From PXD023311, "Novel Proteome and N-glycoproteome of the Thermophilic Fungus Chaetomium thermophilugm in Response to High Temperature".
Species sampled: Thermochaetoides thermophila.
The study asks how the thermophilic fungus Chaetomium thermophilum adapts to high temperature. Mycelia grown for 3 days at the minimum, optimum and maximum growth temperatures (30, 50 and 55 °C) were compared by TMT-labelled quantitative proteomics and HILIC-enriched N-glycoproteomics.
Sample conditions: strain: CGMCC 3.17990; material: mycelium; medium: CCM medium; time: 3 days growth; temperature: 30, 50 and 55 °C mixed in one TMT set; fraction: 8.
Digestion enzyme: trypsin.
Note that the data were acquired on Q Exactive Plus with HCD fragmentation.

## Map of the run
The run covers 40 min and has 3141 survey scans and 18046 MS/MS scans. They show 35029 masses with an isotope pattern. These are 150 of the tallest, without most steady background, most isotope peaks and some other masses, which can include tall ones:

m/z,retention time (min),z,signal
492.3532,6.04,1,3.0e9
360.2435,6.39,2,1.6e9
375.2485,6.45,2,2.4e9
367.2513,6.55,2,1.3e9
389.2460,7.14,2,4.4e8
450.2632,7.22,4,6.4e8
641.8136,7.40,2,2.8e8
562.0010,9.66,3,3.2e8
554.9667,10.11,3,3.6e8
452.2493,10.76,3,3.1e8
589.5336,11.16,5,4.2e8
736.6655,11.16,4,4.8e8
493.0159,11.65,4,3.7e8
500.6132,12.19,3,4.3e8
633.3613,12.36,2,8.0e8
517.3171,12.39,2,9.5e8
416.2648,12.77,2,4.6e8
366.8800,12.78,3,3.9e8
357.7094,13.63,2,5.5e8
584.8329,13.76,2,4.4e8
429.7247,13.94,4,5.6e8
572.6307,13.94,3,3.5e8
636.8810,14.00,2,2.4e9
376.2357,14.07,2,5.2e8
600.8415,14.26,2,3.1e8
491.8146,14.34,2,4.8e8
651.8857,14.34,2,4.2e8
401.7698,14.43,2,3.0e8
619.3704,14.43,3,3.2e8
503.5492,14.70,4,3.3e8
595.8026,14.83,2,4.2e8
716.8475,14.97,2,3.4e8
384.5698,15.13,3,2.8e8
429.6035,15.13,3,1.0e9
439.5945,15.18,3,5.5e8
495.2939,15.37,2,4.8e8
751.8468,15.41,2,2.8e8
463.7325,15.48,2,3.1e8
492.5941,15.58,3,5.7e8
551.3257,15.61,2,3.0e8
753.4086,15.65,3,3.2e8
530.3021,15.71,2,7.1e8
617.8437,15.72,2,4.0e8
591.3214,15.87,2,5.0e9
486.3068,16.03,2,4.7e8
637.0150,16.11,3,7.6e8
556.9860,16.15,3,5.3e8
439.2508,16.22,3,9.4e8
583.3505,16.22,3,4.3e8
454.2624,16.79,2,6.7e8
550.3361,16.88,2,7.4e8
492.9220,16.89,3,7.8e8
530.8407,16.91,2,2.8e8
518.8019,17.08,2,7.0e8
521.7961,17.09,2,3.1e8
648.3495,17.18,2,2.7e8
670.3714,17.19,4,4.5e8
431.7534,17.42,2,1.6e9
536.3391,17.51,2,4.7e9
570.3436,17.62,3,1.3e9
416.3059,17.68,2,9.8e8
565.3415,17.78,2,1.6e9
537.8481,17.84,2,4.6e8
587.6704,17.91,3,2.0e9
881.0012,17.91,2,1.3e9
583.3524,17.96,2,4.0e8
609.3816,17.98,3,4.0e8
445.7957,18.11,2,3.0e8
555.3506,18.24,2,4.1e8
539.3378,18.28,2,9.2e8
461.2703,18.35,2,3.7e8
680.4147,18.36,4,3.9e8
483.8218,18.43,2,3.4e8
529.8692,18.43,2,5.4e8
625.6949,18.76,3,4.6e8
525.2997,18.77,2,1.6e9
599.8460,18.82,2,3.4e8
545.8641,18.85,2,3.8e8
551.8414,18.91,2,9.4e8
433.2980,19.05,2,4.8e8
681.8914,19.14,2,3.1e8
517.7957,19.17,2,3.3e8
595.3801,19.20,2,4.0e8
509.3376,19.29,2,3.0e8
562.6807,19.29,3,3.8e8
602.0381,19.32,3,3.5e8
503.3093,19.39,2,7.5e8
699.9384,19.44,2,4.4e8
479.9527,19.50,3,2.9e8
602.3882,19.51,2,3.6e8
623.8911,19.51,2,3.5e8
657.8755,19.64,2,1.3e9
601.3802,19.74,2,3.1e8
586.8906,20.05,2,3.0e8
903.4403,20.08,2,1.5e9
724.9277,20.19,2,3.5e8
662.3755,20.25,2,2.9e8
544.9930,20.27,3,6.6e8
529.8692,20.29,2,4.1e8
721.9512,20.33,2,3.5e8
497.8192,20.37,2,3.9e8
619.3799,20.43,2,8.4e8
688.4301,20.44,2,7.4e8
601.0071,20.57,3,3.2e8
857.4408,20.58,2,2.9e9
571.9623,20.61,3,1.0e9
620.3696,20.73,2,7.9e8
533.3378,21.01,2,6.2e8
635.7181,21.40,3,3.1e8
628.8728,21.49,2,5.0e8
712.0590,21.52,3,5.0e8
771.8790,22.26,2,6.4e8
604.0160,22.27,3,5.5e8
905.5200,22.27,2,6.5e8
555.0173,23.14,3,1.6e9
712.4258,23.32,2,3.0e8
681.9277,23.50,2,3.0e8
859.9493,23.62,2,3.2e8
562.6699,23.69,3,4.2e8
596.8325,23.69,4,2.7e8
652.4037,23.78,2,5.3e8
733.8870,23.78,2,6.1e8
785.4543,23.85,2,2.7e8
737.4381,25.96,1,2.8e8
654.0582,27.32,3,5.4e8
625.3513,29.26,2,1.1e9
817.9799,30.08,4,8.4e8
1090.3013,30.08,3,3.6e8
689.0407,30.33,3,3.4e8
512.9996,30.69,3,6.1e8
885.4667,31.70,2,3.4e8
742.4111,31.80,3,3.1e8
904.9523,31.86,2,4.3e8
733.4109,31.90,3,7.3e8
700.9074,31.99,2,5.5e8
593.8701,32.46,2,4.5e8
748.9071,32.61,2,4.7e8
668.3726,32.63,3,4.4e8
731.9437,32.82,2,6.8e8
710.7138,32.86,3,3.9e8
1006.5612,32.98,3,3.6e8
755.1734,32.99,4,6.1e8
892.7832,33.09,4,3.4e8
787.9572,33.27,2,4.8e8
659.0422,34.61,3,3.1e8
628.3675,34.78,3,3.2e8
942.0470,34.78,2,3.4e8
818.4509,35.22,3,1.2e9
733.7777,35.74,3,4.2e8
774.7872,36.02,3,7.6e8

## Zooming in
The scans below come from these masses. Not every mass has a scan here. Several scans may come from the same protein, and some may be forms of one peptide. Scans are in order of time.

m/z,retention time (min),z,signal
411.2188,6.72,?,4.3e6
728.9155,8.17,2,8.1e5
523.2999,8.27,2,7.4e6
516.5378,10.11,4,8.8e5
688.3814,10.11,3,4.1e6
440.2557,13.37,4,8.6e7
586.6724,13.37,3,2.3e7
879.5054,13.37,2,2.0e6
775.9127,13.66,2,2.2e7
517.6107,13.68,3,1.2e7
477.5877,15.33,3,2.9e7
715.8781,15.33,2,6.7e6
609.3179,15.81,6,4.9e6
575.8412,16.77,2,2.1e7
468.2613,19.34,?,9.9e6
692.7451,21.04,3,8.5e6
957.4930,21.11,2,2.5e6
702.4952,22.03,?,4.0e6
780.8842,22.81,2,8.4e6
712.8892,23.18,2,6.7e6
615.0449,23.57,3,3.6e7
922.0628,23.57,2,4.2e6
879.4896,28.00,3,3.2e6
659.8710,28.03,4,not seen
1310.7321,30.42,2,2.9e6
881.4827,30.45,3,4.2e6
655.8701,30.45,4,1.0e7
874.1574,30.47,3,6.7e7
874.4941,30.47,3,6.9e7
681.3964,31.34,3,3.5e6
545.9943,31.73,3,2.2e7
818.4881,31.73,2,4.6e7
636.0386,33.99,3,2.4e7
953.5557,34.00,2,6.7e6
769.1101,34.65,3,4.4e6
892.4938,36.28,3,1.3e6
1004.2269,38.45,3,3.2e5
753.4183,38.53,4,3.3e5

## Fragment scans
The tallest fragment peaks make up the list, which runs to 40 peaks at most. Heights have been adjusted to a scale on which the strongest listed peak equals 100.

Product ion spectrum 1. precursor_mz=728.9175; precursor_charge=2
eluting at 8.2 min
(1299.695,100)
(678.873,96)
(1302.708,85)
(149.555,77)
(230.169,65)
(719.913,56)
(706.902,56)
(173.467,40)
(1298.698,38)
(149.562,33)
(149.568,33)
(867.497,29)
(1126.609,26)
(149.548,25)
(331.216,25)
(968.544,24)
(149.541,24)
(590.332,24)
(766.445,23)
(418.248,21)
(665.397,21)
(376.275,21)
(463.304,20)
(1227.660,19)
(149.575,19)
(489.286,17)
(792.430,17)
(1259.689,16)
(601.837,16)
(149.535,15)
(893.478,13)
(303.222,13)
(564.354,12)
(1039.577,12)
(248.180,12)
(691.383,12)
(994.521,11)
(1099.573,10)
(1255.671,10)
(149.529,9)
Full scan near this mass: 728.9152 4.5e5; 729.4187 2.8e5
Peptide: (tmt)-TSATTTTTSK(tmt)
P(correct): 99%
From: Thioredoxin-like protein (CTHT_0057850, G0SCN4, Chaetomium thermophilum)
Assignments:
230.17,cleaved tag
303.22,a_1
331.22,b_1
376.28,y_1
418.25,b_2
463.30,y_2
489.29,b_3
564.35,y_3
590.33,b_4
665.40,y_4
691.38,b_5
719.91,precursor-H2O(2+)
766.45,y_5
792.43,b_6
867.50,y_6
893.48,b_7
968.54,y_7
994.52,b_8
1039.58,y_8
1126.61,y_9

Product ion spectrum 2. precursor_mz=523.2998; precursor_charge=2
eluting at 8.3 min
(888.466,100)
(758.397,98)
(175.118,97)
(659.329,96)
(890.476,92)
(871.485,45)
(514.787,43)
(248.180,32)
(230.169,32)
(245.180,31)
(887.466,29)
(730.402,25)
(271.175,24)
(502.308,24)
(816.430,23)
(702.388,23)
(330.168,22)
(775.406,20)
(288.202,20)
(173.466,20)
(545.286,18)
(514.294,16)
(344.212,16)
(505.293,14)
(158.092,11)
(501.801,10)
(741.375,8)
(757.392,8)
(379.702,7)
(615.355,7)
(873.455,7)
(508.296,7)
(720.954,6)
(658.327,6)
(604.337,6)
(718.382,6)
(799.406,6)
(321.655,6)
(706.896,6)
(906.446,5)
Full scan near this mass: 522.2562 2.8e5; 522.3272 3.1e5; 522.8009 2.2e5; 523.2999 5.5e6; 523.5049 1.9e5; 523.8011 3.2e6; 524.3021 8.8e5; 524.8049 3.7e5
Peptide: (tmt)-NSNNVIR
P(correct): 99%
From: Clathrin heavy chain (CTHT_0072960, G0SHQ1, Chaetomium thermophilum)
Assignments:
158.09,y_1-NH3
175.12,y_1
230.17,cleaved tag
271.18,y_2-NH3
288.20,y_2
344.21,b_1
514.29,precursor-H2O(2+)
514.79,precursor-NH3(2+)
545.29,b_3
615.36,y_5
659.33,b_4
702.39,y_6
730.40,a_5
741.38,b_5-NH3
758.40,b_5
871.49,b_6

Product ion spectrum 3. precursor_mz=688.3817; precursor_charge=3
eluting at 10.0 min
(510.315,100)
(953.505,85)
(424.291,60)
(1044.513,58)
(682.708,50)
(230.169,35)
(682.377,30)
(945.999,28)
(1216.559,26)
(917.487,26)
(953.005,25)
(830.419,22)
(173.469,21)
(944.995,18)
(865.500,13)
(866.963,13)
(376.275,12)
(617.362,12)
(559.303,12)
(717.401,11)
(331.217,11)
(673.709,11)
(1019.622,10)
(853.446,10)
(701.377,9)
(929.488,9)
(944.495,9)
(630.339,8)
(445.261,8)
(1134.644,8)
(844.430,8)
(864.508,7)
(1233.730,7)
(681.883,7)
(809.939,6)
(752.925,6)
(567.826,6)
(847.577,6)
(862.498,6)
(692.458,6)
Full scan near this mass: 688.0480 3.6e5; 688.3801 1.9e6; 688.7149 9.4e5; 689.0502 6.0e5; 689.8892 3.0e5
Peptide: (tmt)-TNNAAEVDGDNK(tmt)K(tmt)
P(correct): 99%
From: Uncharacterized protein (CTHT_0014990, G0S1V7, Chaetomium thermophilum)
Assignments:
230.17,cleaved tag
331.22,b_1
376.28,y_1
424.29,y_3(2+)
445.26,b_2
510.32,y_5(2+)
559.30,b_3
567.83,y_6(2+)
617.36,y_7(2+)
630.34,b_4
681.88,y_8(2+)
682.38,precursor-H2O(3+)
682.71,precursor-NH3(3+)
701.38,b_5
717.40,y_9(2+)
752.93,y_10(2+)
809.94,y_11(2+)
830.42,b_6
844.43,b_12(2+)
847.58,y_3
866.96,y_12(2+)
929.49,b_7
1019.62,y_5
1044.51,b_8
1134.64,y_6
1216.56,b_10

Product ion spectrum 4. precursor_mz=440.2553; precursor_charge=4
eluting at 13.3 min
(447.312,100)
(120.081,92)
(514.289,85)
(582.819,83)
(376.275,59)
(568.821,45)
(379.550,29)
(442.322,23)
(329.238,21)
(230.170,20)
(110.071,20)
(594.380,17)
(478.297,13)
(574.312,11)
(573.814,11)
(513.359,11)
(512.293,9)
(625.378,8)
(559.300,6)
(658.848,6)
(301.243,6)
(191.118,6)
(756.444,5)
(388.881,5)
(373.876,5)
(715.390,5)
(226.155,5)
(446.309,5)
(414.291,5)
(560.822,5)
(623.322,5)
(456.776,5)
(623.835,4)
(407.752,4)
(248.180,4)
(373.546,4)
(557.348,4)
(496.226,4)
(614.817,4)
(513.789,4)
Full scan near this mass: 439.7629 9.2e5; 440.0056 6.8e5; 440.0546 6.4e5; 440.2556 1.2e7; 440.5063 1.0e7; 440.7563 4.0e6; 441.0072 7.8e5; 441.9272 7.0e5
Peptide: (tmt)-VLAQDRDHFAK(tmt)
P(correct): 99%
From: T-complex protein 1 subunit beta (CTHT_0000220, G0RXS5, Chaetomium thermophilum)
Assignments:
110.07,Imm-H
120.08,Imm-F
230.17,cleaved tag
301.24,a_1
329.24,b_1
376.28,y_1
388.88,b_8(3+)
442.32,b_2
447.31,y_2
456.78,b_6(2+)
513.36,b_3
514.29,b_7(2+)
559.30,y_7(2+)
573.81,b_8-H2O(2+)
574.31,b_8-H2O(2+) isotope
582.82,b_8(2+)
594.38,y_3
614.82,y_8-NH3(2+)
658.85,y_9(2+)
715.39,y_10(2+)
756.44,b_5

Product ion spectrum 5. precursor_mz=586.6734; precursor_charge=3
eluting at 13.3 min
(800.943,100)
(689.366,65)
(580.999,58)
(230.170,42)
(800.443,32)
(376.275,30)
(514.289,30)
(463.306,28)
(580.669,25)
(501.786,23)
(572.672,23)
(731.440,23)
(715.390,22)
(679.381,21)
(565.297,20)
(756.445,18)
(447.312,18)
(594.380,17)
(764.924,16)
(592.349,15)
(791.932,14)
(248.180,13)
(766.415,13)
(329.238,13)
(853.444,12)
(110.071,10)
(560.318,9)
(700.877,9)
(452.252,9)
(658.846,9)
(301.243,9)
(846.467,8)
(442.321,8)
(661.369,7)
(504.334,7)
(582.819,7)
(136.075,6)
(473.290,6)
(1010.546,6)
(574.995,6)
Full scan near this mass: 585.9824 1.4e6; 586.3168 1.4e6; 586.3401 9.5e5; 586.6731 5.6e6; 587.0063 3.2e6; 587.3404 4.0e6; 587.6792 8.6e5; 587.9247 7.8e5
The same neutral mass as scan 4, in a different charge state and at about the same time. Shared peaks include scan 4's b_5, b_7(2+), b_8(2+), y_1, y_2, y_3, y_9(2+) and y_10(2+).
Peptide: (tmt)-VLAQDRDHFAK(tmt)
P(correct): 99%
From: T-complex protein 1 subunit beta (CTHT_0000220, G0RXS5, Chaetomium thermophilum)
Assignments:
110.07,Imm-H
230.17,cleaved tag
301.24,a_1
329.24,b_1
376.28,y_1
442.32,b_2
447.31,y_2
501.79,y_6(2+)
514.29,b_7(2+)
580.67,precursor-H2O(3+)
581.00,precursor-NH3(3+)
582.82,b_8(2+)
594.38,y_3
658.85,y_9(2+)
715.39,y_10(2+)
731.44,y_4
756.45,b_5
846.47,y_5
1010.55,b_7-NH3

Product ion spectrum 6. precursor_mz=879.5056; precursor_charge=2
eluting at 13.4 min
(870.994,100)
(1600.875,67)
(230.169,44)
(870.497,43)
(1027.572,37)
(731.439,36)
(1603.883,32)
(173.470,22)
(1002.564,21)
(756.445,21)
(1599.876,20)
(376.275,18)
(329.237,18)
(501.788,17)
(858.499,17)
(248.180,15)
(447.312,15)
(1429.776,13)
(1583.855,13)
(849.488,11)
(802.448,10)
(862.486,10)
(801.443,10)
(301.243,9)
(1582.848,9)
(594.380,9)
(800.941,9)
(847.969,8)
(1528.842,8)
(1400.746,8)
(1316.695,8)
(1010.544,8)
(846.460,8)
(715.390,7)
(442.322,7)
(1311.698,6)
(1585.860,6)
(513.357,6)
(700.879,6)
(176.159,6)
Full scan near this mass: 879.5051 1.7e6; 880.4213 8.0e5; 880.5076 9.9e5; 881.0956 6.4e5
The same neutral mass as scan 5, at another charge and at about the same time. The peaks in common include scan 5's b_5, y_1, y_2, y_3, y_4, y_5, y_6(2+) and y_10(2+).
Peptide: (tmt)-VLAQDRDHFAK(tmt)
P(correct): 99%
From: T-complex protein 1 subunit beta (CTHT_0000220, G0RXS5, Chaetomium thermophilum)
Assignments:
230.17,cleaved tag
301.24,a_1
329.24,b_1
376.28,y_1
442.32,b_2
447.31,y_2
501.79,y_6(2+)
513.36,b_3
594.38,y_3
715.39,y_10(2+)
731.44,y_4
756.45,b_5
846.46,y_5
870.50,precursor-H2O(2+)
870.99,precursor-NH3(2+)
1002.56,y_6
1010.54,b_7-NH3
1027.57,b_7
1311.70,b_9
1316.70,y_9
1429.78,y_10

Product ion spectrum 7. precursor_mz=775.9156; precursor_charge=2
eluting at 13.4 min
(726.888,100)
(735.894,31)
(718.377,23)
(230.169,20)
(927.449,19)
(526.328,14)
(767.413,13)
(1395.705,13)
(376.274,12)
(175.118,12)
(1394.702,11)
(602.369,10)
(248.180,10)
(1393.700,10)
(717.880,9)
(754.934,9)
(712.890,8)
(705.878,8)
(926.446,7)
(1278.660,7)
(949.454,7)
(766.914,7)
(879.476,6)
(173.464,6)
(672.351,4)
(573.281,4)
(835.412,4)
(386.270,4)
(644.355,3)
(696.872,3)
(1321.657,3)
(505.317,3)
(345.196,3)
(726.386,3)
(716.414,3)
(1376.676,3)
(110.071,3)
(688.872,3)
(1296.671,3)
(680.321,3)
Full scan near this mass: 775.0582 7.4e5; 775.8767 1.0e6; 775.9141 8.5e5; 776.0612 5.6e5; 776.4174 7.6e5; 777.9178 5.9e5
Peptide: (tmt)-DNNVYNPEK(tmt)
P(correct): 99%
From: Clathrin heavy chain (CTHT_0072960, G0SHQ1, Chaetomium thermophilum)
Assignments:
230.17,cleaved tag
345.20,b_1
376.27,y_1
505.32,y_2
573.28,b_3
602.37,y_3
644.36,a_4
672.35,b_4
716.41,y_4
766.91,precursor-H2O(2+)
835.41,b_5
879.48,y_5
949.45,b_6

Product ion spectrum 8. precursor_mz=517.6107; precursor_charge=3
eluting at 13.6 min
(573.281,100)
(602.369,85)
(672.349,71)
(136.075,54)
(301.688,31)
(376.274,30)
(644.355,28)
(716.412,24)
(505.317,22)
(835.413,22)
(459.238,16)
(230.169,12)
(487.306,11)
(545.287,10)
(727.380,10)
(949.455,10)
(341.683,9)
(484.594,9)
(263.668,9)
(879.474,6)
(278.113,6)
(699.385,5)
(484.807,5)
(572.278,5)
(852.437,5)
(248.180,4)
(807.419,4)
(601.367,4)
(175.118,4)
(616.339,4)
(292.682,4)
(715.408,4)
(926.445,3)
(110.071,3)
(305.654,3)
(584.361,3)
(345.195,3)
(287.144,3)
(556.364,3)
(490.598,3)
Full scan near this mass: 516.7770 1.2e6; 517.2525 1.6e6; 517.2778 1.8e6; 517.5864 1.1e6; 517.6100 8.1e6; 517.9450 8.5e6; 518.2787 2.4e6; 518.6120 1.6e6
Same neutral mass as scan 7, at another charge and at about the same time. Shared peaks include that scan's b_4, b_5, b_6, y_1, y_2, y_3, y_4 and y_5.
Peptide: (tmt)-DNNVYNPEK(tmt)
P(correct): 99%
From: Clathrin heavy chain (CTHT_0072960, G0SHQ1, Chaetomium thermophilum)
Assignments:
136.08,Imm-Y
230.17,cleaved tag
278.11,internal-YN
292.68,y_3-H2O(2+)
301.69,y_3(2+)
345.20,b_1
376.27,y_1
459.24,b_2
487.31,y_2-H2O
505.32,y_2
545.29,a_3
573.28,b_3
584.36,y_3-H2O
602.37,y_3
644.36,a_4
672.35,b_4
699.39,y_4-NH3
716.41,y_4
807.42,a_5
835.41,b_5
879.47,y_5
949.46,b_6

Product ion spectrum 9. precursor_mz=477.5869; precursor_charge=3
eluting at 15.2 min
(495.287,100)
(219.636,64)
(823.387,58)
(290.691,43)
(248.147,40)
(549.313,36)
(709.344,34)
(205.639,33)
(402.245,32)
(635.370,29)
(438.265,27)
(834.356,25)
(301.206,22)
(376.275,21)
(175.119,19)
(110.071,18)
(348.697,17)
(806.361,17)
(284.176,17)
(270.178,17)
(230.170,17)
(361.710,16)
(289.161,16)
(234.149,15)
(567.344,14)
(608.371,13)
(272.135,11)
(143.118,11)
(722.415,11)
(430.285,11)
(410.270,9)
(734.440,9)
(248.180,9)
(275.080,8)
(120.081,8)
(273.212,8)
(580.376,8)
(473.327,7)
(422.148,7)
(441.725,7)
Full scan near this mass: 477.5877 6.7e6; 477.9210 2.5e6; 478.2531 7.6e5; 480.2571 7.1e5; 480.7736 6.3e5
Peptide: (tmt)-AHGINC(cam)FINR
P(correct): 99%
From: T-complex protein 1 subunit beta (CTHT_0000220, G0RXS5, Chaetomium thermophilum)
Assignments:
110.07,Imm-H
120.08,Imm-F
175.12,y_1
219.64,b_2(2+)
230.17,cleaved tag
248.15,b_3(2+)
272.14,y_2-NH3
273.21,a_1
275.08,internal-NC(cam)
289.16,y_2
301.21,b_1
361.71,b_5(2+)
402.25,y_3
410.27,a_2
422.15,internal-NC(cam)F
438.27,b_2
441.73,b_6(2+)
495.29,b_3
549.31,y_4
580.38,a_4
608.37,b_4
709.34,y_5
722.42,b_5
806.36,y_6-NH3
823.39,y_6

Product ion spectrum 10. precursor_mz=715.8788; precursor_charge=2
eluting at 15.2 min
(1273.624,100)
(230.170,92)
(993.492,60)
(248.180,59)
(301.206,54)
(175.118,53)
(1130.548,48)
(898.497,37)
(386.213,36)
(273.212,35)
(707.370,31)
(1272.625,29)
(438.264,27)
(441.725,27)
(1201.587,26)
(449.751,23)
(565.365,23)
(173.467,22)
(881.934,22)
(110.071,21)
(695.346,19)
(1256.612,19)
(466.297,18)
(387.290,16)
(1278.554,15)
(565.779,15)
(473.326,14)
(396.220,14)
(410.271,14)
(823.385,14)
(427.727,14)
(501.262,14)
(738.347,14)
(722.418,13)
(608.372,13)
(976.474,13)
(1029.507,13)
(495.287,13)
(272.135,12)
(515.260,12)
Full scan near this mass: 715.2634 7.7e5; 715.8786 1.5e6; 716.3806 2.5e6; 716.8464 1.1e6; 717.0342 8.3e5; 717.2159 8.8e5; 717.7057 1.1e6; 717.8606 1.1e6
The same neutral mass as scan 9, at another charge and at about the same time. Recurring here: that scan's b_1, b_2, b_3, b_4, b_5, b_6(2+), y_1 and y_6.
Peptide: (tmt)-AHGINC(cam)FINR
P(correct): 99%
From: T-complex protein 1 subunit beta (CTHT_0000220, G0RXS5, Chaetomium thermophilum)
Assignments:
110.07,Imm-H
175.12,y_1
230.17,cleaved tag
272.14,y_2-NH3
273.21,a_1
301.21,b_1
410.27,a_2
438.26,b_2
441.73,b_6(2+)
495.29,b_3
515.26,b_7(2+)
565.78,y_9(2+)
608.37,b_4
707.37,precursor-NH3(2+)
722.42,b_5
823.39,y_6
976.47,y_8-NH3
993.49,y_8
1029.51,b_7
1130.55,y_9

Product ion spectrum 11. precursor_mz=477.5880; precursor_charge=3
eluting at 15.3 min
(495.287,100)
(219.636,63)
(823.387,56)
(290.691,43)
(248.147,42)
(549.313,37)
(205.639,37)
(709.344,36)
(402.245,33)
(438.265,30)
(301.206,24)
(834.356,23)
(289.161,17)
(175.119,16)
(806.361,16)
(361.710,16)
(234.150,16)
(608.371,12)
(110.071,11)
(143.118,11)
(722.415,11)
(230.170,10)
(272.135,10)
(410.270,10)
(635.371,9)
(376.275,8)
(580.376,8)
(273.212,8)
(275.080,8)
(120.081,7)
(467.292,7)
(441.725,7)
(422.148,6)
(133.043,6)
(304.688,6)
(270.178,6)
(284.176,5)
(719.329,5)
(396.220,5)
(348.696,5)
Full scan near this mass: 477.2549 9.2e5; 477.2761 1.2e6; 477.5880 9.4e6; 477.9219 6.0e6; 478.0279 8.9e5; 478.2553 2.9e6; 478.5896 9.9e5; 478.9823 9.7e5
The same neutral mass as scan 10, at another charge and at about the same time. Recurring here: scan 10's b_1, b_2, b_3, b_4, b_5, b_6(2+), y_1 and y_6.
Peptide: (tmt)-AHGINC(cam)FINR
P(correct): 99%
From: T-complex protein 1 subunit beta (CTHT_0000220, G0RXS5, Chaetomium thermophilum)
Assignments:
110.07,Imm-H
120.08,Imm-F
133.04,Imm-C(cam)
175.12,y_1
219.64,b_2(2+)
230.17,cleaved tag
248.15,b_3(2+)
272.14,y_2-NH3
273.21,a_1
275.08,internal-NC(cam)
289.16,y_2
301.21,b_1
304.69,b_4(2+)
361.71,b_5(2+)
402.25,y_3
410.27,a_2
422.15,internal-NC(cam)F
438.27,b_2
441.73,b_6(2+)
467.29,a_3
495.29,b_3
549.31,y_4
580.38,a_4
608.37,b_4
709.34,y_5
722.42,b_5
806.36,y_6-NH3
823.39,y_6

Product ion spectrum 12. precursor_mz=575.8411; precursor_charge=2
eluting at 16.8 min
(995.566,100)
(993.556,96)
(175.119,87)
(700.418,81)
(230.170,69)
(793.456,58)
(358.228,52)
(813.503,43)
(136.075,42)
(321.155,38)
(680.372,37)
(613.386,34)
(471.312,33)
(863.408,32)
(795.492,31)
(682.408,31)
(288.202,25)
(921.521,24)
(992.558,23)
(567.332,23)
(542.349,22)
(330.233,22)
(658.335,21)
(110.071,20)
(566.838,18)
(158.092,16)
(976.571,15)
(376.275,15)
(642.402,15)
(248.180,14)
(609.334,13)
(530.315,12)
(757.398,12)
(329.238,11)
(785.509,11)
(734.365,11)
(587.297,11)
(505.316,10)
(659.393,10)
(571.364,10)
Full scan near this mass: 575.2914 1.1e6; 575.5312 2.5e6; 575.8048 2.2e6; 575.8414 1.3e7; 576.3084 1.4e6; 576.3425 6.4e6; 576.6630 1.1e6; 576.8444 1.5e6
Peptide: (tmt)-QIAASIYR
P(correct): 99%
From: Clathrin heavy chain (CTHT_0072960, G0SHQ1, Chaetomium thermophilum)
Assignments:
136.08,Imm-Y
158.09,y_1-NH3
175.12,y_1
230.17,cleaved tag
321.16,y_2-NH3
330.23,a_1
358.23,b_1
471.31,b_2
542.35,b_3
566.84,precursor-H2O(2+)
567.33,precursor-NH3(2+)
609.33,y_5
613.39,b_4
680.37,y_6
682.41,b_5-H2O
700.42,b_5
785.51,a_6
793.46,y_7
795.49,b_6-H2O
813.50,b_6
976.57,b_7

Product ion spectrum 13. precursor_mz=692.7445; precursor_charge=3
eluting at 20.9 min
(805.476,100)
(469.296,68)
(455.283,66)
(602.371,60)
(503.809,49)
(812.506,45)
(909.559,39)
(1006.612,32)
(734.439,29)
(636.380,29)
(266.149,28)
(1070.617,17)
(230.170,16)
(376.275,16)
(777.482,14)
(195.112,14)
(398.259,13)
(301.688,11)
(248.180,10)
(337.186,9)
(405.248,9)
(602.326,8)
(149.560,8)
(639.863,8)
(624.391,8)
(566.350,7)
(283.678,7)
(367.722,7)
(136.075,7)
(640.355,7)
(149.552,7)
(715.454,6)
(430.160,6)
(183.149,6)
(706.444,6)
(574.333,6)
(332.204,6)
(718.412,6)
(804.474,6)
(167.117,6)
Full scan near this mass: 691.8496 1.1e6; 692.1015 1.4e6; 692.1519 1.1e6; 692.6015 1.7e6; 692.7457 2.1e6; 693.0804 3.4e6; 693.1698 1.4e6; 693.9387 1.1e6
Peptide: (tmt)-PAAPPAAPPAPPPLPEK(tmt)
P(correct): 99%
From: Thioredoxin-like protein (CTHT_0057850, G0SCN4, Chaetomium thermophilum)
Assignments:
167.12,internal-PP-CO
195.11,internal-PP
230.17,cleaved tag
266.15,internal-APP
301.69,y_3(2+)
337.19,internal-AAPP
376.28,y_1
398.26,b_2
405.25,internal-PPPL
455.28,y_6(2+)
469.30,b_3
503.81,y_7(2+)
566.35,b_4
602.37,y_3
636.38,y_10(2+)
706.44,a_6
715.45,y_4
734.44,b_6
777.48,a_7
804.47,y_14(2+)
805.48,b_7
812.51,y_5
909.56,y_6
1006.61,y_7
1070.62,b_10

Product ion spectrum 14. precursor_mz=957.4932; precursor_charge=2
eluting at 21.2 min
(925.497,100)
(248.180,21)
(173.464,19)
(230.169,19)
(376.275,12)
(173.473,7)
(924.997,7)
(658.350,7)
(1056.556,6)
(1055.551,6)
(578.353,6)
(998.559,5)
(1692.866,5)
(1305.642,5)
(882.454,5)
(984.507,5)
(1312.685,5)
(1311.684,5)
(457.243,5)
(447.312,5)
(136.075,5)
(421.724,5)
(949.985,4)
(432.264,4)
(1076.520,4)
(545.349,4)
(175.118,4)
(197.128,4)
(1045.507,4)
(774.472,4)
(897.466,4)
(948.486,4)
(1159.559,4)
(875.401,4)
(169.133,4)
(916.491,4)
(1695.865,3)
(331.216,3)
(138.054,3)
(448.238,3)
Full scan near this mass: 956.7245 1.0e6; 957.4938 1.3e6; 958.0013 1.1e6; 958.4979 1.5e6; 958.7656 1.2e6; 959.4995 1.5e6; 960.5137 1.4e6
Peptide: (tmt)-TTLGGGC(cam)AEM(ox)IMAK(tmt)
P(correct): 90%
From: T-complex protein 1 subunit beta (CTHT_0000220, G0RXS5, Chaetomium thermophilum)
Assignments:
230.17,cleaved tag
331.22,b_1
376.28,y_1
432.26,b_2
447.31,y_2
545.35,b_3
578.35,y_3
774.47,y_5-CH4SO
925.50,precursor-CH4SO(2+)
948.49,precursor-H2O(2+)
1076.52,b_9
1159.56,b_10-CH4SO
1305.64,y_11-CH4SO

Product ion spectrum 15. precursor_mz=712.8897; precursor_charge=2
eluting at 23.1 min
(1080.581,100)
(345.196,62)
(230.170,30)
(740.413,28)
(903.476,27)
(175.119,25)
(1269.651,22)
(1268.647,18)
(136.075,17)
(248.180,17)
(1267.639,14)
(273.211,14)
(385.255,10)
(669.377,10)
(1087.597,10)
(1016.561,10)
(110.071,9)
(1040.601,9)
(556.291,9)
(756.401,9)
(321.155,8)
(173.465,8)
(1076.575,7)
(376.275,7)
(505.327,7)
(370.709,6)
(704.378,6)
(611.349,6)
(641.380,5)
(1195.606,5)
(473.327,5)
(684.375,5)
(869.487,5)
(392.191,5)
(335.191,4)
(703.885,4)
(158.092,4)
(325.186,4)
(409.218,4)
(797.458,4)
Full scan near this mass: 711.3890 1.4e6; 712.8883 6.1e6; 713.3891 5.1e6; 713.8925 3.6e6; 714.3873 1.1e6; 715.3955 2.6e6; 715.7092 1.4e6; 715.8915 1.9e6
Peptide: (tmt)-DPNLAYIAYR
P(correct): 99%
From: Clathrin heavy chain (CTHT_0072960, G0SHQ1, Chaetomium thermophilum)
Assignments:
136.08,Imm-Y
158.09,y_1-NH3
175.12,y_1
230.17,cleaved tag
321.16,y_2-NH3
325.19,internal-PNL
345.20,b_1
392.19,y_3-NH3
409.22,y_3
556.29,b_3
641.38,a_4
669.38,b_4
703.89,precursor-H2O(2+)
704.38,precursor-NH3(2+)
740.41,b_5
756.40,y_6
869.49,y_7
903.48,b_6
1016.56,b_7
1080.58,y_9
1087.60,b_8

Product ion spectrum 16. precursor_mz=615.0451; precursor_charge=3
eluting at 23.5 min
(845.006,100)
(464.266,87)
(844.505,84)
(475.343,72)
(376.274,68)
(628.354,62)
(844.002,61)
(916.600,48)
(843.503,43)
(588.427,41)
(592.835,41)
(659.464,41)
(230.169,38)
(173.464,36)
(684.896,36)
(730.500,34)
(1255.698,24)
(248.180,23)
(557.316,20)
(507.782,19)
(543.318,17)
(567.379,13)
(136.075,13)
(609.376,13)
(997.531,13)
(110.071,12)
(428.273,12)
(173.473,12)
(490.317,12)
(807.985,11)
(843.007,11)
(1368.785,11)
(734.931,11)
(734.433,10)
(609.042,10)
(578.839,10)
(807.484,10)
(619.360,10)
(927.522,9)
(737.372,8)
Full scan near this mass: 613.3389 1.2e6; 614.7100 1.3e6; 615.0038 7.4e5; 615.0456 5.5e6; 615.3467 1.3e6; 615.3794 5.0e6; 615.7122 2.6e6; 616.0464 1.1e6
Peptide: (tmt)-VVRPMDSVAAIVK(tmt)
P(correct): 99%
From: Uncharacterized protein (CTHT_0014990, G0S1V7, Chaetomium thermophilum)
Assignments:
230.17,cleaved tag
376.27,y_1
464.27,b_6(2+)
475.34,y_2
507.78,b_7(2+)
557.32,b_8(2+)
567.38,b_3-NH3
588.43,y_3
592.84,b_9(2+)
609.04,precursor-H2O(3+)
609.38,precursor-H2O(3+) isotope
628.35,b_10(2+)
659.46,y_4
684.90,b_11(2+)
730.50,y_5
734.43,b_12(2+)
734.93,b_12(2+) isotope
916.60,y_7
927.52,b_6
997.53,b_7-NH3
1255.70,b_10
1368.79,b_11

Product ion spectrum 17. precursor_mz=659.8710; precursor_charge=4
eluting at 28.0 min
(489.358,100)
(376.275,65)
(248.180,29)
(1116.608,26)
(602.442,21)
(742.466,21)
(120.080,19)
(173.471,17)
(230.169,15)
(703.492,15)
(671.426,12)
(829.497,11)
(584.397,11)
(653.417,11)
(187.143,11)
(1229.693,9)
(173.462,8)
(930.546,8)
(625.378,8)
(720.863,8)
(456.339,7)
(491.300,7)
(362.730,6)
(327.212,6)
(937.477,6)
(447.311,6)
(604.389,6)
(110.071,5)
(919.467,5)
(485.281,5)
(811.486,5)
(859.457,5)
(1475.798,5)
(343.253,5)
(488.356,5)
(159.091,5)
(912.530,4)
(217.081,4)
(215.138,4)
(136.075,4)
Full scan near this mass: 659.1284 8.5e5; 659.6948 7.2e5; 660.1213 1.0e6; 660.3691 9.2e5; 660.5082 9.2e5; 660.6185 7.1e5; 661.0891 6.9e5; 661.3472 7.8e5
Peptide: (tmt)-ILQSASTGEIM(ox)VTNDGATILK(tmt)
P(correct): 99%
From: T-complex protein 1 subunit beta (CTHT_0000220, G0RXS5, Chaetomium thermophilum)
Assignments:
187.14,internal-TI-CO
215.14,internal-TI
230.17,cleaved tag
343.25,b_1
376.28,y_1
456.34,b_2
489.36,y_2
584.40,b_3
602.44,y_3
653.42,b_4-H2O
671.43,b_4
703.49,y_4
742.47,b_5
811.49,b_6-H2O
829.50,b_6
912.53,b_7-H2O
930.55,b_7
1116.61,b_9
1229.69,b_10
1475.80,b_12

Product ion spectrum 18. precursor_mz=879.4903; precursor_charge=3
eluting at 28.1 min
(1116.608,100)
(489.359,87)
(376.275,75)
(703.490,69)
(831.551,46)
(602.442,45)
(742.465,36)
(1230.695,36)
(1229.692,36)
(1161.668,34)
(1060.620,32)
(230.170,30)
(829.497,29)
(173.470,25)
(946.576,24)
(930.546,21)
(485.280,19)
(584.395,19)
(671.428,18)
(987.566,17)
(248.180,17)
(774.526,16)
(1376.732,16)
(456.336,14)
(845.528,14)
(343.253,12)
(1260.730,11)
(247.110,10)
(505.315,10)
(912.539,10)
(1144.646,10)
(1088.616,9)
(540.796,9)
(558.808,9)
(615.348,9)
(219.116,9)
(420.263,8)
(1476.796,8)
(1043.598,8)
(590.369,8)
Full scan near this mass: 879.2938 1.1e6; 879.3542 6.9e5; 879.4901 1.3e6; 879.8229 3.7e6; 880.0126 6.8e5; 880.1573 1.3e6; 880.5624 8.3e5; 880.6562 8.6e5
The same neutral mass as scan 17, in a different charge state and at about the same time. The peaks in common include scan 17's b_6, b_7, b_9, b_10, y_1, y_2, y_3 and y_4.
Peptide: (tmt)-ILQSASTGEIM(ox)VTNDGATILK(tmt)
P(correct): 99%
From: T-complex protein 1 subunit beta (CTHT_0000220, G0RXS5, Chaetomium thermophilum)
Assignments:
219.12,internal-M(ox)V-CO
230.17,cleaved tag
247.11,internal-M(ox)V
343.25,b_1
376.28,y_1
456.34,b_2
489.36,y_2
584.40,b_3
602.44,y_3
671.43,b_4
703.49,y_4
742.47,b_5
774.53,y_5
829.50,b_6
831.55,y_6
912.54,b_7-H2O
930.55,b_7
946.58,y_7
987.57,b_8
1043.60,y_8-NH3
1060.62,y_8
1088.62,a_9
1116.61,b_9
1144.65,y_9-NH3
1161.67,y_9
1229.69,b_10
1230.70,b_10 isotope
1260.73,y_10
1376.73,b_11

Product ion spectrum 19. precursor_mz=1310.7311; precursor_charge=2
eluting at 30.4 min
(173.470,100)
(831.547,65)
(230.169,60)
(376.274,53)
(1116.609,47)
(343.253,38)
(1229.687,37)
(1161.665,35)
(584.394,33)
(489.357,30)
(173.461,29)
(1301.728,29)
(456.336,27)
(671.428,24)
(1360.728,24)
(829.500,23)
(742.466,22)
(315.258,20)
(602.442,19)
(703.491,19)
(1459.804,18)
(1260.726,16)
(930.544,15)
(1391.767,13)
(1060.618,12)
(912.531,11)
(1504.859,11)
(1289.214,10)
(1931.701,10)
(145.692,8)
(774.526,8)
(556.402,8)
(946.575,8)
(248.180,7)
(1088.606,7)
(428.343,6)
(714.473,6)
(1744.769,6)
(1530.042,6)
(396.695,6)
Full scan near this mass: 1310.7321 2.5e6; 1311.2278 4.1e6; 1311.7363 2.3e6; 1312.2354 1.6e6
Relative to scan 18, this peptide measures about 16.00 Da lighter. The peaks in common include that scan's y_3, y_4, y_5, y_6, y_7, y_8, y_9 and y_10. Shifted by that mass: that scan's b_11 to 1360.73.
Peptide: (tmt)-ILQSASTGEIMVTNDGATILK(tmt)
P(correct): 99%
From: T-complex protein 1 subunit beta (CTHT_0000220, G0RXS5, Chaetomium thermophilum)
Assignments:
230.17,cleaved tag
315.26,a_1
343.25,b_1
376.27,y_1
428.34,a_2
456.34,b_2
489.36,y_2
556.40,a_3
584.39,b_3
602.44,y_3
671.43,b_4
703.49,y_4
714.47,a_5
742.47,b_5
774.53,y_5
829.50,b_6
831.55,y_6
912.53,b_7-H2O
930.54,b_7
946.58,y_7
1060.62,y_8
1088.61,a_9
1116.61,b_9
1161.67,y_9
1229.69,b_10
1260.73,y_10
1301.73,precursor-H2O(2+)
1360.73,b_11
1391.77,y_11
1459.80,b_12
1504.86,y_12

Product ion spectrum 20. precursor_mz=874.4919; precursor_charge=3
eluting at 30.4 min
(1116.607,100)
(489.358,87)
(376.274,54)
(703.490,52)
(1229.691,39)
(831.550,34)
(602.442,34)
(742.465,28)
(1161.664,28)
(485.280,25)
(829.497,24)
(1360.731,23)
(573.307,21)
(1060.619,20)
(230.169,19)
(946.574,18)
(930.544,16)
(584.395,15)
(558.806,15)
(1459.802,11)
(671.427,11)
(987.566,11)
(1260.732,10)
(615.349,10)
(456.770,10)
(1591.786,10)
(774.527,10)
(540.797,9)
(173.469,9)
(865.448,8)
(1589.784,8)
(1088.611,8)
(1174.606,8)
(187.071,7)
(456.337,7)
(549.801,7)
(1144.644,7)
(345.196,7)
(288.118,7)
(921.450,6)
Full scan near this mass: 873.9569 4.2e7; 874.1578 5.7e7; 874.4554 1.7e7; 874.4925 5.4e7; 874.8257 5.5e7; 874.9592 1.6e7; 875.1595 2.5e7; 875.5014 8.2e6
Peptide: (tmt)-ILQSASTGEIMVTNDGATILK(tmt) selected as M+1
P(correct): 99%
From: T-complex protein 1 subunit beta (CTHT_0000220, G0RXS5, Chaetomium thermophilum)
Assignments:
187.07,internal-GE
230.17,cleaved tag
288.12,internal-TGE
376.27,y_1
456.34,b_2
489.36,y_2
584.40,b_3
602.44,y_3
671.43,b_4
703.49,y_4
742.47,b_5
774.53,y_5
829.50,b_6
831.55,y_6
930.54,b_7
946.57,y_7
987.57,b_8
1060.62,y_8
1088.61,a_9
1116.61,b_9
1144.64,y_9-NH3
1161.66,y_9
1229.69,b_10
1260.73,y_10
1360.73,b_11
1459.80,b_12

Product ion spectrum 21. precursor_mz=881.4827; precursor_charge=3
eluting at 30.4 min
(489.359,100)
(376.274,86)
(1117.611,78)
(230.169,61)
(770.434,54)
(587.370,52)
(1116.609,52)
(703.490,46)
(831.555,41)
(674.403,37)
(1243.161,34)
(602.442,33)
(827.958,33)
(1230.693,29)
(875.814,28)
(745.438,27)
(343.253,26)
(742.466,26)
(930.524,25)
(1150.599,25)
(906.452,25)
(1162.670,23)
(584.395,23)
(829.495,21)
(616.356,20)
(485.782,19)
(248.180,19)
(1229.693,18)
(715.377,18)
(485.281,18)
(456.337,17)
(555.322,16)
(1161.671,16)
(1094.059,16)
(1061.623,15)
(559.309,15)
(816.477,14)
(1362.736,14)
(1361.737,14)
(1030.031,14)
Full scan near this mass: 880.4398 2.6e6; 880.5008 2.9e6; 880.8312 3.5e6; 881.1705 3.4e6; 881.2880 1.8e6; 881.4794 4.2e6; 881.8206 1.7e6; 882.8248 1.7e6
Compared with scan 19, this peptide measures about 21.98 Da heavier. Shared peaks include that scan's b_6, b_9, b_10, y_1, y_2, y_3, y_4 and y_6.
Peptide: (tmt)-ILQSASTGEIMVTNDGATILK(tmt) and a sodium ion in place of a proton (+21.982 Da), position not fixed by the fragments
P(correct): 90%
From: T-complex protein 1 subunit beta (CTHT_0000220, G0RXS5, Chaetomium thermophilum)
Assignments:
230.17,cleaved tag
343.25,b_1
376.27,y_1
456.34,b_2
489.36,y_2
584.40,b_3
602.44,y_3
703.49,y_4
742.47,b_5
829.50,b_6
831.56,y_6
875.81,precursor-NH3(3+)
1030.03,y_18(2+)
1094.06,y_19(2+)
1116.61,b_9
1150.60,y_20(2+)
1229.69,b_10

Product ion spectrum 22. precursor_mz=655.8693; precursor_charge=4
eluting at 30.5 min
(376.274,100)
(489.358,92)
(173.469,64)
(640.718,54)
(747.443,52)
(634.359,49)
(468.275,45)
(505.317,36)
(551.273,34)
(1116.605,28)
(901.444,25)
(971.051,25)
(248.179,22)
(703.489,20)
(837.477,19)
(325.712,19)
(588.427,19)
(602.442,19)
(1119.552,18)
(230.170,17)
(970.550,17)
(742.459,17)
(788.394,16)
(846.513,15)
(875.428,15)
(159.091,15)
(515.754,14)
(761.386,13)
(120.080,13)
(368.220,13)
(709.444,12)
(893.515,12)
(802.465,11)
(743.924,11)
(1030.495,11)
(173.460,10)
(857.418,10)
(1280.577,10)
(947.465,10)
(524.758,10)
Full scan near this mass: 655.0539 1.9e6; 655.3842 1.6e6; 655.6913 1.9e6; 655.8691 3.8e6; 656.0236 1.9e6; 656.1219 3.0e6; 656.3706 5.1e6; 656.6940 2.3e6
Same neutral mass as scan 19, in a different charge state and at about the same time. The peaks in common include that scan's b_5, b_9, y_1, y_2, y_3 and y_4.
Peptide: (tmt)-ILQSASTGEIMVTNDGATILK(tmt)
P(correct): 90%
From: T-complex protein 1 subunit beta (CTHT_0000220, G0RXS5, Chaetomium thermophilum)
Assignments:
230.17,cleaved tag
376.27,y_1
489.36,y_2
602.44,y_3
703.49,y_4
742.46,b_5
743.92,y_12-H2O(2+)
1116.61,b_9
Probably co-isolated: (tmt)-GEDSGLSFEEVVLK(tmt) [z=3] - y_3 588.43, b_6 788.39, b_7 875.43, b_10 1280.58

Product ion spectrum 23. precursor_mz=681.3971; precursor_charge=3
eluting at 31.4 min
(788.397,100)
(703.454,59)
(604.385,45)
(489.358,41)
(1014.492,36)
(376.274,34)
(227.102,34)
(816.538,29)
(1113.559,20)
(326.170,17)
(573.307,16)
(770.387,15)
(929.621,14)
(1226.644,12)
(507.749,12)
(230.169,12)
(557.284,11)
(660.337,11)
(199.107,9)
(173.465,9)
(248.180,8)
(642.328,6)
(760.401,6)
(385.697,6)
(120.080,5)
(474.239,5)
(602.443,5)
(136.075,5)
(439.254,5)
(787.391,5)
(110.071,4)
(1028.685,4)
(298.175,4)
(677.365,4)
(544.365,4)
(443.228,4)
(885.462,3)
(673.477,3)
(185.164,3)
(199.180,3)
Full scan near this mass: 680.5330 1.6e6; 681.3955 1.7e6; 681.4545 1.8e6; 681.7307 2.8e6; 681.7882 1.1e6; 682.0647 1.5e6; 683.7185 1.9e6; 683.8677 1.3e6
Peptide: (tmt)-DEVSQPEVLIVDLK(tmt)
P(correct): 99%
From: Clathrin heavy chain (CTHT_0072960, G0SHQ1, Chaetomium thermophilum)
Assignments:
199.11,internal-PE-CO
227.10,internal-PE
230.17,cleaved tag
326.17,internal-PEV
376.27,y_1
439.25,internal-PEVL
474.24,b_2
489.36,y_2
573.31,b_3
604.39,y_3
642.33,b_4-H2O
660.34,b_4
703.45,y_4
760.40,a_5
770.39,b_5-H2O
788.40,b_5
816.54,y_5
929.62,y_6
1014.49,b_7
1028.69,y_7
1113.56,b_8
1226.64,b_9

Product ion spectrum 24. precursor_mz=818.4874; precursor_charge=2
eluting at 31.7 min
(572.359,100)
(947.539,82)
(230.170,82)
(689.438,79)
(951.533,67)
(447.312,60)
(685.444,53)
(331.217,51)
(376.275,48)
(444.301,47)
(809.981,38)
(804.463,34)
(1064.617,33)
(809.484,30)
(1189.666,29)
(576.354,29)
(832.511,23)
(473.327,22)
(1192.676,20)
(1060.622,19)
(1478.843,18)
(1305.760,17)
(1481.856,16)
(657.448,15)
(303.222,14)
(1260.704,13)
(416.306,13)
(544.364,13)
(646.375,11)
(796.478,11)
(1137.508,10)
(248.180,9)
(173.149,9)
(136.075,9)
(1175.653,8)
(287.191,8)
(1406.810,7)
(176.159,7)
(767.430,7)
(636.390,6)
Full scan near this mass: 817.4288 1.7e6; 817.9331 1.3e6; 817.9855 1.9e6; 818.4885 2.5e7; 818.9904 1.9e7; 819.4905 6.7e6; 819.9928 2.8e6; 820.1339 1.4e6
Peptide: (tmt)-TLQIFDLEAK(tmt)
P(correct): 99%
From: Clathrin heavy chain (CTHT_0072960, G0SHQ1, Chaetomium thermophilum)
Assignments:
230.17,cleaved tag
303.22,a_1
331.22,b_1
376.28,y_1
416.31,a_2
444.30,b_2
447.31,y_2
544.36,a_3
572.36,b_3
576.35,y_3
657.45,a_4
685.44,b_4
689.44,y_4
804.46,y_5
809.48,precursor-H2O(2+)
809.98,precursor-NH3(2+)
832.51,b_5
947.54,b_6
951.53,y_6
1060.62,b_7
1064.62,y_7
1175.65,y_8-NH3
1189.67,b_8
1192.68,y_8
1260.70,b_9
1305.76,y_9

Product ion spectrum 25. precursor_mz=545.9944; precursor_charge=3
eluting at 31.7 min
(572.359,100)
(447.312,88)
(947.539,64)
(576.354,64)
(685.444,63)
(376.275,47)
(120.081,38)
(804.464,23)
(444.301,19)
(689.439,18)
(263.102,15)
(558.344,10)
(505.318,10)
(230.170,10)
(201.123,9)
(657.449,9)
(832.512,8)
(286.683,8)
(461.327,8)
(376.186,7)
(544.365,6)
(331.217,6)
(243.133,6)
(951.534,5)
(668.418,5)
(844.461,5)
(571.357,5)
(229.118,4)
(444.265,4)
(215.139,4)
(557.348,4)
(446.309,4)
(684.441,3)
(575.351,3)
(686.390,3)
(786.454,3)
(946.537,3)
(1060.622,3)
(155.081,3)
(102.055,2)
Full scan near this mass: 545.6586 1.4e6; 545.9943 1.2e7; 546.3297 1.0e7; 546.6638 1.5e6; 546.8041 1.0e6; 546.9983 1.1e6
The same neutral mass as scan 24, at another charge and at about the same time. The peaks in common include that scan's b_6, b_7, y_1, y_2, y_3, y_4, y_5 and y_6.
Peptide: (tmt)-TLQIFDLEAK(tmt)
P(correct): 99%
From: Clathrin heavy chain (CTHT_0072960, G0SHQ1, Chaetomium thermophilum)
Assignments:
102.06,Imm-E
120.08,Imm-F
201.12,internal-DL-CO
215.14,internal-LE-CO
229.12,internal-DL
230.17,cleaved tag
243.13,internal-LE
263.10,internal-FD
331.22,b_1
376.19,internal-IFD
376.28,y_1
444.30,b_2
447.31,y_2
544.37,a_3
558.34,y_3-H2O
572.36,b_3
576.35,y_3
657.45,a_4
668.42,b_4-NH3
685.44,b_4
689.44,y_4
786.45,y_5-H2O
804.46,y_5
832.51,b_5
947.54,b_6
951.53,y_6
1060.62,b_7

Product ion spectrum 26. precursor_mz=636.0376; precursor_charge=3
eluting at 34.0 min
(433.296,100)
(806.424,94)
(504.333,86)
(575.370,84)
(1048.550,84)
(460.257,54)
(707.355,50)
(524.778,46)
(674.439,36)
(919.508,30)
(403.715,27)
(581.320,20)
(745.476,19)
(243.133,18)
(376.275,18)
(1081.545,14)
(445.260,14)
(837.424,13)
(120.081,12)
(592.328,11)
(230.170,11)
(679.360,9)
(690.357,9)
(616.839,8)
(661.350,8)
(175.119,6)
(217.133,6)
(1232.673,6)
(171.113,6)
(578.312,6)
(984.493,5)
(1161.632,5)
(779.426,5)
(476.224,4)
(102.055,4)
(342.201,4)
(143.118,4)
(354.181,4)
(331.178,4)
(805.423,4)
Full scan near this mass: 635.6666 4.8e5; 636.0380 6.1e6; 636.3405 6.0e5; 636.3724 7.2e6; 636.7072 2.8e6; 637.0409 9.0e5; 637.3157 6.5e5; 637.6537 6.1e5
Peptide: (tmt)-NYAEVIEIAVAAGK(tmt)
P(correct): 99%
From: Clathrin heavy chain (CTHT_0072960, G0SHQ1, Chaetomium thermophilum)
Assignments:
102.06,Imm-E
143.12,internal-AV-CO
171.11,internal-AV
230.17,cleaved tag
243.13,internal-IE
342.20,internal-EVI
376.28,y_1
433.30,y_2
504.33,y_3
575.37,y_4
578.31,b_3
674.44,y_5
679.36,a_4
707.36,b_4
745.48,y_6
806.42,b_5
919.51,b_6
1048.55,b_7
1161.63,b_8
1232.67,b_9

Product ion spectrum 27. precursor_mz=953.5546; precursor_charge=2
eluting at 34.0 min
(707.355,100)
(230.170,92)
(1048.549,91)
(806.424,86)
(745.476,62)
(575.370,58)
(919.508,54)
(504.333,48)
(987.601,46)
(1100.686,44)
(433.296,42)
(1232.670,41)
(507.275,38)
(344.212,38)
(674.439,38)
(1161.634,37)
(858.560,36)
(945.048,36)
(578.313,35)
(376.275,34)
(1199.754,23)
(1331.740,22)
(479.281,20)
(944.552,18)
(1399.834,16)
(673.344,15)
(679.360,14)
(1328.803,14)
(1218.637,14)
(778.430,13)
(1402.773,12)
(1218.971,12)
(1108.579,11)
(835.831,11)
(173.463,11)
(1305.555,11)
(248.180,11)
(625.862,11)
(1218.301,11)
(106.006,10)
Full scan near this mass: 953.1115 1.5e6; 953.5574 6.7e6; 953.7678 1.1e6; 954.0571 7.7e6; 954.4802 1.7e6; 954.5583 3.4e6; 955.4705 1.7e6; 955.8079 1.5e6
The same neutral mass as scan 26, in a different charge state and at about the same time. The peaks in common include that scan's b_8, b_9, y_1, y_2, y_3, y_4, y_5 and y_6.
Peptide: (tmt)-NYAEVIEIAVAAGK(tmt)
P(correct): 99%
From: Clathrin heavy chain (CTHT_0072960, G0SHQ1, Chaetomium thermophilum)
Assignments:
230.17,cleaved tag
344.21,b_1
376.28,y_1
433.30,y_2
479.28,a_2
504.33,y_3
507.28,b_2
575.37,y_4
578.31,b_3
674.44,y_5
679.36,a_4
707.36,b_4
745.48,y_6
778.43,a_5
806.42,b_5
858.56,y_7
919.51,b_6
944.55,precursor-H2O(2+)
945.05,precursor-NH3(2+)
987.60,y_8
1048.55,b_7
1100.69,y_9
1161.63,b_8
1199.75,y_10
1232.67,b_9
1328.80,y_11
1331.74,b_10
1399.83,y_12
1402.77,b_11

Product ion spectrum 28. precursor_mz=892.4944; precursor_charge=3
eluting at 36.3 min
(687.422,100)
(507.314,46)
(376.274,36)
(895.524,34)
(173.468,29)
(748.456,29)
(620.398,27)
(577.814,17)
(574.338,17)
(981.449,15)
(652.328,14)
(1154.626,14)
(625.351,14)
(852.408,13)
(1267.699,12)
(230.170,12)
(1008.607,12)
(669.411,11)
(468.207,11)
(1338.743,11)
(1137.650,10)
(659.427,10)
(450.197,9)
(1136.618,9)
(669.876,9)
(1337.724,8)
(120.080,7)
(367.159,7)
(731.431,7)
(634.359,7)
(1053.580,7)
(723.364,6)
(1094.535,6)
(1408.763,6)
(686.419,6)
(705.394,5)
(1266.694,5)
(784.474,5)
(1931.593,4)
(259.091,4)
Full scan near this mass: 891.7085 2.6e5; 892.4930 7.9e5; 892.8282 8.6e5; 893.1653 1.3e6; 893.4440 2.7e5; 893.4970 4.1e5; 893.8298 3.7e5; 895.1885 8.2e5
Peptide: (tmt)-SGLSIPPGDTIAAEELFQLMK(tmt)
P(correct): 99%
From: Ubiquitin carboxyl-terminal hydrolase-like protein (CTHT_0044290, G0S925, Chaetomium thermophilum)
Assignments:
120.08,Imm-F
230.17,cleaved tag
259.09,internal-EE
367.16,internal-PPGD
376.27,y_1
468.21,internal-PPGDT
507.31,y_2
574.34,b_4
620.40,y_3
659.43,a_5
669.41,b_5-H2O
687.42,b_5
731.43,y_4-NH3
748.46,y_4
784.47,b_6
895.52,y_5
1008.61,y_6
1053.58,b_9
1136.62,b_10-H2O
1137.65,y_7
1154.63,b_10
1266.69,y_8
1267.70,b_11
1337.72,y_9
1338.74,b_12
1408.76,y_10

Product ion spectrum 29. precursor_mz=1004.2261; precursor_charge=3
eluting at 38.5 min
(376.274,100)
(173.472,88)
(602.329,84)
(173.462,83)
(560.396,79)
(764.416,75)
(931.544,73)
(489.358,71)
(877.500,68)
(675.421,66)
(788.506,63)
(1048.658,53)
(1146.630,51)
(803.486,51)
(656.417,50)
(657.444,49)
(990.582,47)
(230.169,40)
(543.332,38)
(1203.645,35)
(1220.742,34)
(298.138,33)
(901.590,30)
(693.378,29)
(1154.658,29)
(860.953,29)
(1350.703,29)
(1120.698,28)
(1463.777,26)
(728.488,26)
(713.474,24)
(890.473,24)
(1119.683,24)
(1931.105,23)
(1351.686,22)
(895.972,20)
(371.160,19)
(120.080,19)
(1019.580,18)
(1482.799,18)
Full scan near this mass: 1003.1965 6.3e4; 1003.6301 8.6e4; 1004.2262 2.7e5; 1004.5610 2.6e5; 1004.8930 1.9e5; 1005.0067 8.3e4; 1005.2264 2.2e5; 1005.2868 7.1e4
Peptide: (tmt)-VVDIFQSQGM(ox)IQQATAFLLDALK(tmt)
P(correct): 99%
From: Clathrin heavy chain (CTHT_0072960, G0SHQ1, Chaetomium thermophilum)
Assignments:
120.08,Imm-F
230.17,cleaved tag
376.27,y_1
489.36,y_2
543.33,b_3
560.40,y_3
656.42,b_4
675.42,y_4
788.51,y_5
803.49,b_5
901.59,y_6
931.54,b_6
1048.66,y_7
1146.63,b_8
1203.65,b_9
1220.74,y_9
1463.78,b_11

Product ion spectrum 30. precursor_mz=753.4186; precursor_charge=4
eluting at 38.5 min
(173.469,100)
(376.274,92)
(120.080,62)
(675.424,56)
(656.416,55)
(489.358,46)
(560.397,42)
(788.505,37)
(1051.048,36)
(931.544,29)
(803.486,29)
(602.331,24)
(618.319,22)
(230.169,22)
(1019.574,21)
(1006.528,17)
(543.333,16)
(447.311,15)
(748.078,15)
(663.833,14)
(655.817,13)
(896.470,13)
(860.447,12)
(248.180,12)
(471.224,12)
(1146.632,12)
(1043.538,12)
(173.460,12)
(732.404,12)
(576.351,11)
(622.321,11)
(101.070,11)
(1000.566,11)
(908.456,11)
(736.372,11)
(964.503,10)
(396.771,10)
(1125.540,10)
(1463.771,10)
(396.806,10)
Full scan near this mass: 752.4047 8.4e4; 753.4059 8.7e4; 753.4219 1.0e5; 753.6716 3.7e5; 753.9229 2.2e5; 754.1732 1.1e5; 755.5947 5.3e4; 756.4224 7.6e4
Same neutral mass as scan 29, in a different charge state and at about the same time. Shared peaks include scan 29's b_6, b_8, b_11, y_1, y_2, y_3, y_4 and y_5.
Peptide: (tmt)-VVDIFQSQGM(ox)IQQATAFLLDALK(tmt)
P(correct): 99%
From: Clathrin heavy chain (CTHT_0072960, G0SHQ1, Chaetomium thermophilum)
Assignments:
101.07,Imm-Q
120.08,Imm-F
230.17,cleaved tag
376.27,y_1
489.36,y_2
543.33,b_3
560.40,y_3
656.42,b_4
675.42,y_4
788.51,y_5
803.49,b_5
931.54,b_6
1000.57,b_7-H2O
1146.63,b_8
1463.77,b_11

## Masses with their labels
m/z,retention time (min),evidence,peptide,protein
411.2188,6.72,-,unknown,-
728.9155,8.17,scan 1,(tmt)-TSATTTTTSK(tmt),Thioredoxin-like protein (G0SCN4)
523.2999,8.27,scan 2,(tmt)-NSNNVIR,Clathrin heavy chain (G0SHQ1)
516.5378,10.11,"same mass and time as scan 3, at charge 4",(tmt)-TNNAAEVDGDNK(tmt)K(tmt),Uncharacterized protein (G0S1V7)
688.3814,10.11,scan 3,(tmt)-TNNAAEVDGDNK(tmt)K(tmt),Uncharacterized protein (G0S1V7)
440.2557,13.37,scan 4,(tmt)-VLAQDRDHFAK(tmt),T-complex protein 1 subunit beta (G0RXS5)
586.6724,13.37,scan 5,(tmt)-VLAQDRDHFAK(tmt),T-complex protein 1 subunit beta (G0RXS5)
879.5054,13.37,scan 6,(tmt)-VLAQDRDHFAK(tmt),T-complex protein 1 subunit beta (G0RXS5)
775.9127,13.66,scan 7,(tmt)-DNNVYNPEK(tmt),Clathrin heavy chain (G0SHQ1)
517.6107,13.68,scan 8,(tmt)-DNNVYNPEK(tmt),Clathrin heavy chain (G0SHQ1)
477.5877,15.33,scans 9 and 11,(tmt)-AHGINC(cam)FINR,T-complex protein 1 subunit beta (G0RXS5)
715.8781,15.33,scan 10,(tmt)-AHGINC(cam)FINR,T-complex protein 1 subunit beta (G0RXS5)
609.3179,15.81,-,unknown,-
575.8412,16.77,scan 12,(tmt)-QIAASIYR,Clathrin heavy chain (G0SHQ1)
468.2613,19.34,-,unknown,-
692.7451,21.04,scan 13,(tmt)-PAAPPAAPPAPPPLPEK(tmt),Thioredoxin-like protein (G0SCN4)
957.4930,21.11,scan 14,(tmt)-TTLGGGC(cam)AEM(ox)IMAK(tmt),T-complex protein 1 subunit beta (G0RXS5)
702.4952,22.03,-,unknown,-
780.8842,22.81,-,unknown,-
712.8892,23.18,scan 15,(tmt)-DPNLAYIAYR,Clathrin heavy chain (G0SHQ1)
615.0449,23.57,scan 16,(tmt)-VVRPMDSVAAIVK(tmt),Uncharacterized protein (G0S1V7)
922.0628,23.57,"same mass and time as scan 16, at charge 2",(tmt)-VVRPMDSVAAIVK(tmt),Uncharacterized protein (G0S1V7)
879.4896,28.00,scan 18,(tmt)-ILQSASTGEIM(ox)VTNDGATILK(tmt),T-complex protein 1 subunit beta (G0RXS5)
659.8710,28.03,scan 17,(tmt)-ILQSASTGEIM(ox)VTNDGATILK(tmt),T-complex protein 1 subunit beta (G0RXS5)
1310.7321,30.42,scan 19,(tmt)-ILQSASTGEIMVTNDGATILK(tmt),T-complex protein 1 subunit beta (G0RXS5)
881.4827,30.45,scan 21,"(tmt)-ILQSASTGEIMVTNDGATILK(tmt) and a sodium ion in place of a proton (+21.982 Da), position not fixed by the fragments",T-complex protein 1 subunit beta (G0RXS5)
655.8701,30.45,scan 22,(tmt)-ILQSASTGEIMVTNDGATILK(tmt),T-complex protein 1 subunit beta (G0RXS5)
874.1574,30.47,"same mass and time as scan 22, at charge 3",(tmt)-ILQSASTGEIMVTNDGATILK(tmt),T-complex protein 1 subunit beta (G0RXS5)
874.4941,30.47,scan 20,(tmt)-ILQSASTGEIMVTNDGATILK(tmt) selected as M+1,T-complex protein 1 subunit beta (G0RXS5)
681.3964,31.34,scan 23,(tmt)-DEVSQPEVLIVDLK(tmt),Clathrin heavy chain (G0SHQ1)
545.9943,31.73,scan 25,(tmt)-TLQIFDLEAK(tmt),Clathrin heavy chain (G0SHQ1)
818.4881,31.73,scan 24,(tmt)-TLQIFDLEAK(tmt),Clathrin heavy chain (G0SHQ1)
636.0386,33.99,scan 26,(tmt)-NYAEVIEIAVAAGK(tmt),Clathrin heavy chain (G0SHQ1)
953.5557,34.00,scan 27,(tmt)-NYAEVIEIAVAAGK(tmt),Clathrin heavy chain (G0SHQ1)
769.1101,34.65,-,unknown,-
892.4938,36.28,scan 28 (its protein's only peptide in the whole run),(tmt)-SGLSIPPGDTIAAEELFQLMK(tmt),Ubiquitin carboxyl-terminal hydrolase-like protein (G0S925) (rests on one peptide)
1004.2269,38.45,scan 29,(tmt)-VVDIFQSQGM(ox)IQQATAFLLDALK(tmt),Clathrin heavy chain (G0SHQ1)
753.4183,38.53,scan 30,(tmt)-VVDIFQSQGM(ox)IQQATAFLLDALK(tmt),Clathrin heavy chain (G0SHQ1)

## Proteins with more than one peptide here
- Scans 1 and 13: 2 peptides of Thioredoxin-like protein (CTHT_0057850, G0SCN4, Chaetomium thermophilum). These scans cover residues 177-203 of its 305 residues.
- Scans 2, 7, 8, 12, 15, 23, 24, 25, 26, 27, 29 and 30: 8 peptides of Clathrin heavy chain (CTHT_0072960, G0SHQ1, Chaetomium thermophilum). These scans cover residues 45-65, 90-99, 553-575, 757-765, 921-930, 1144-1157 and 1517-1524 of its 1682 residues.
- Scans 3 and 16: 2 peptides of Uncharacterized protein (CTHT_0014990, G0S1V7, Chaetomium thermophilum). These scans cover residues 193-205 and 591-603 of its 773 residues.
- Scans 4, 5, 6, 9, 10, 11, 14, 17, 18, 19, 20, 21 and 22: 4 peptides of T-complex protein 1 subunit beta (CTHT_0000220, G0RXS5, Chaetomium thermophilum). These scans cover residues 49-69, 168-178, 281-290 and 403-416 of its 530 residues.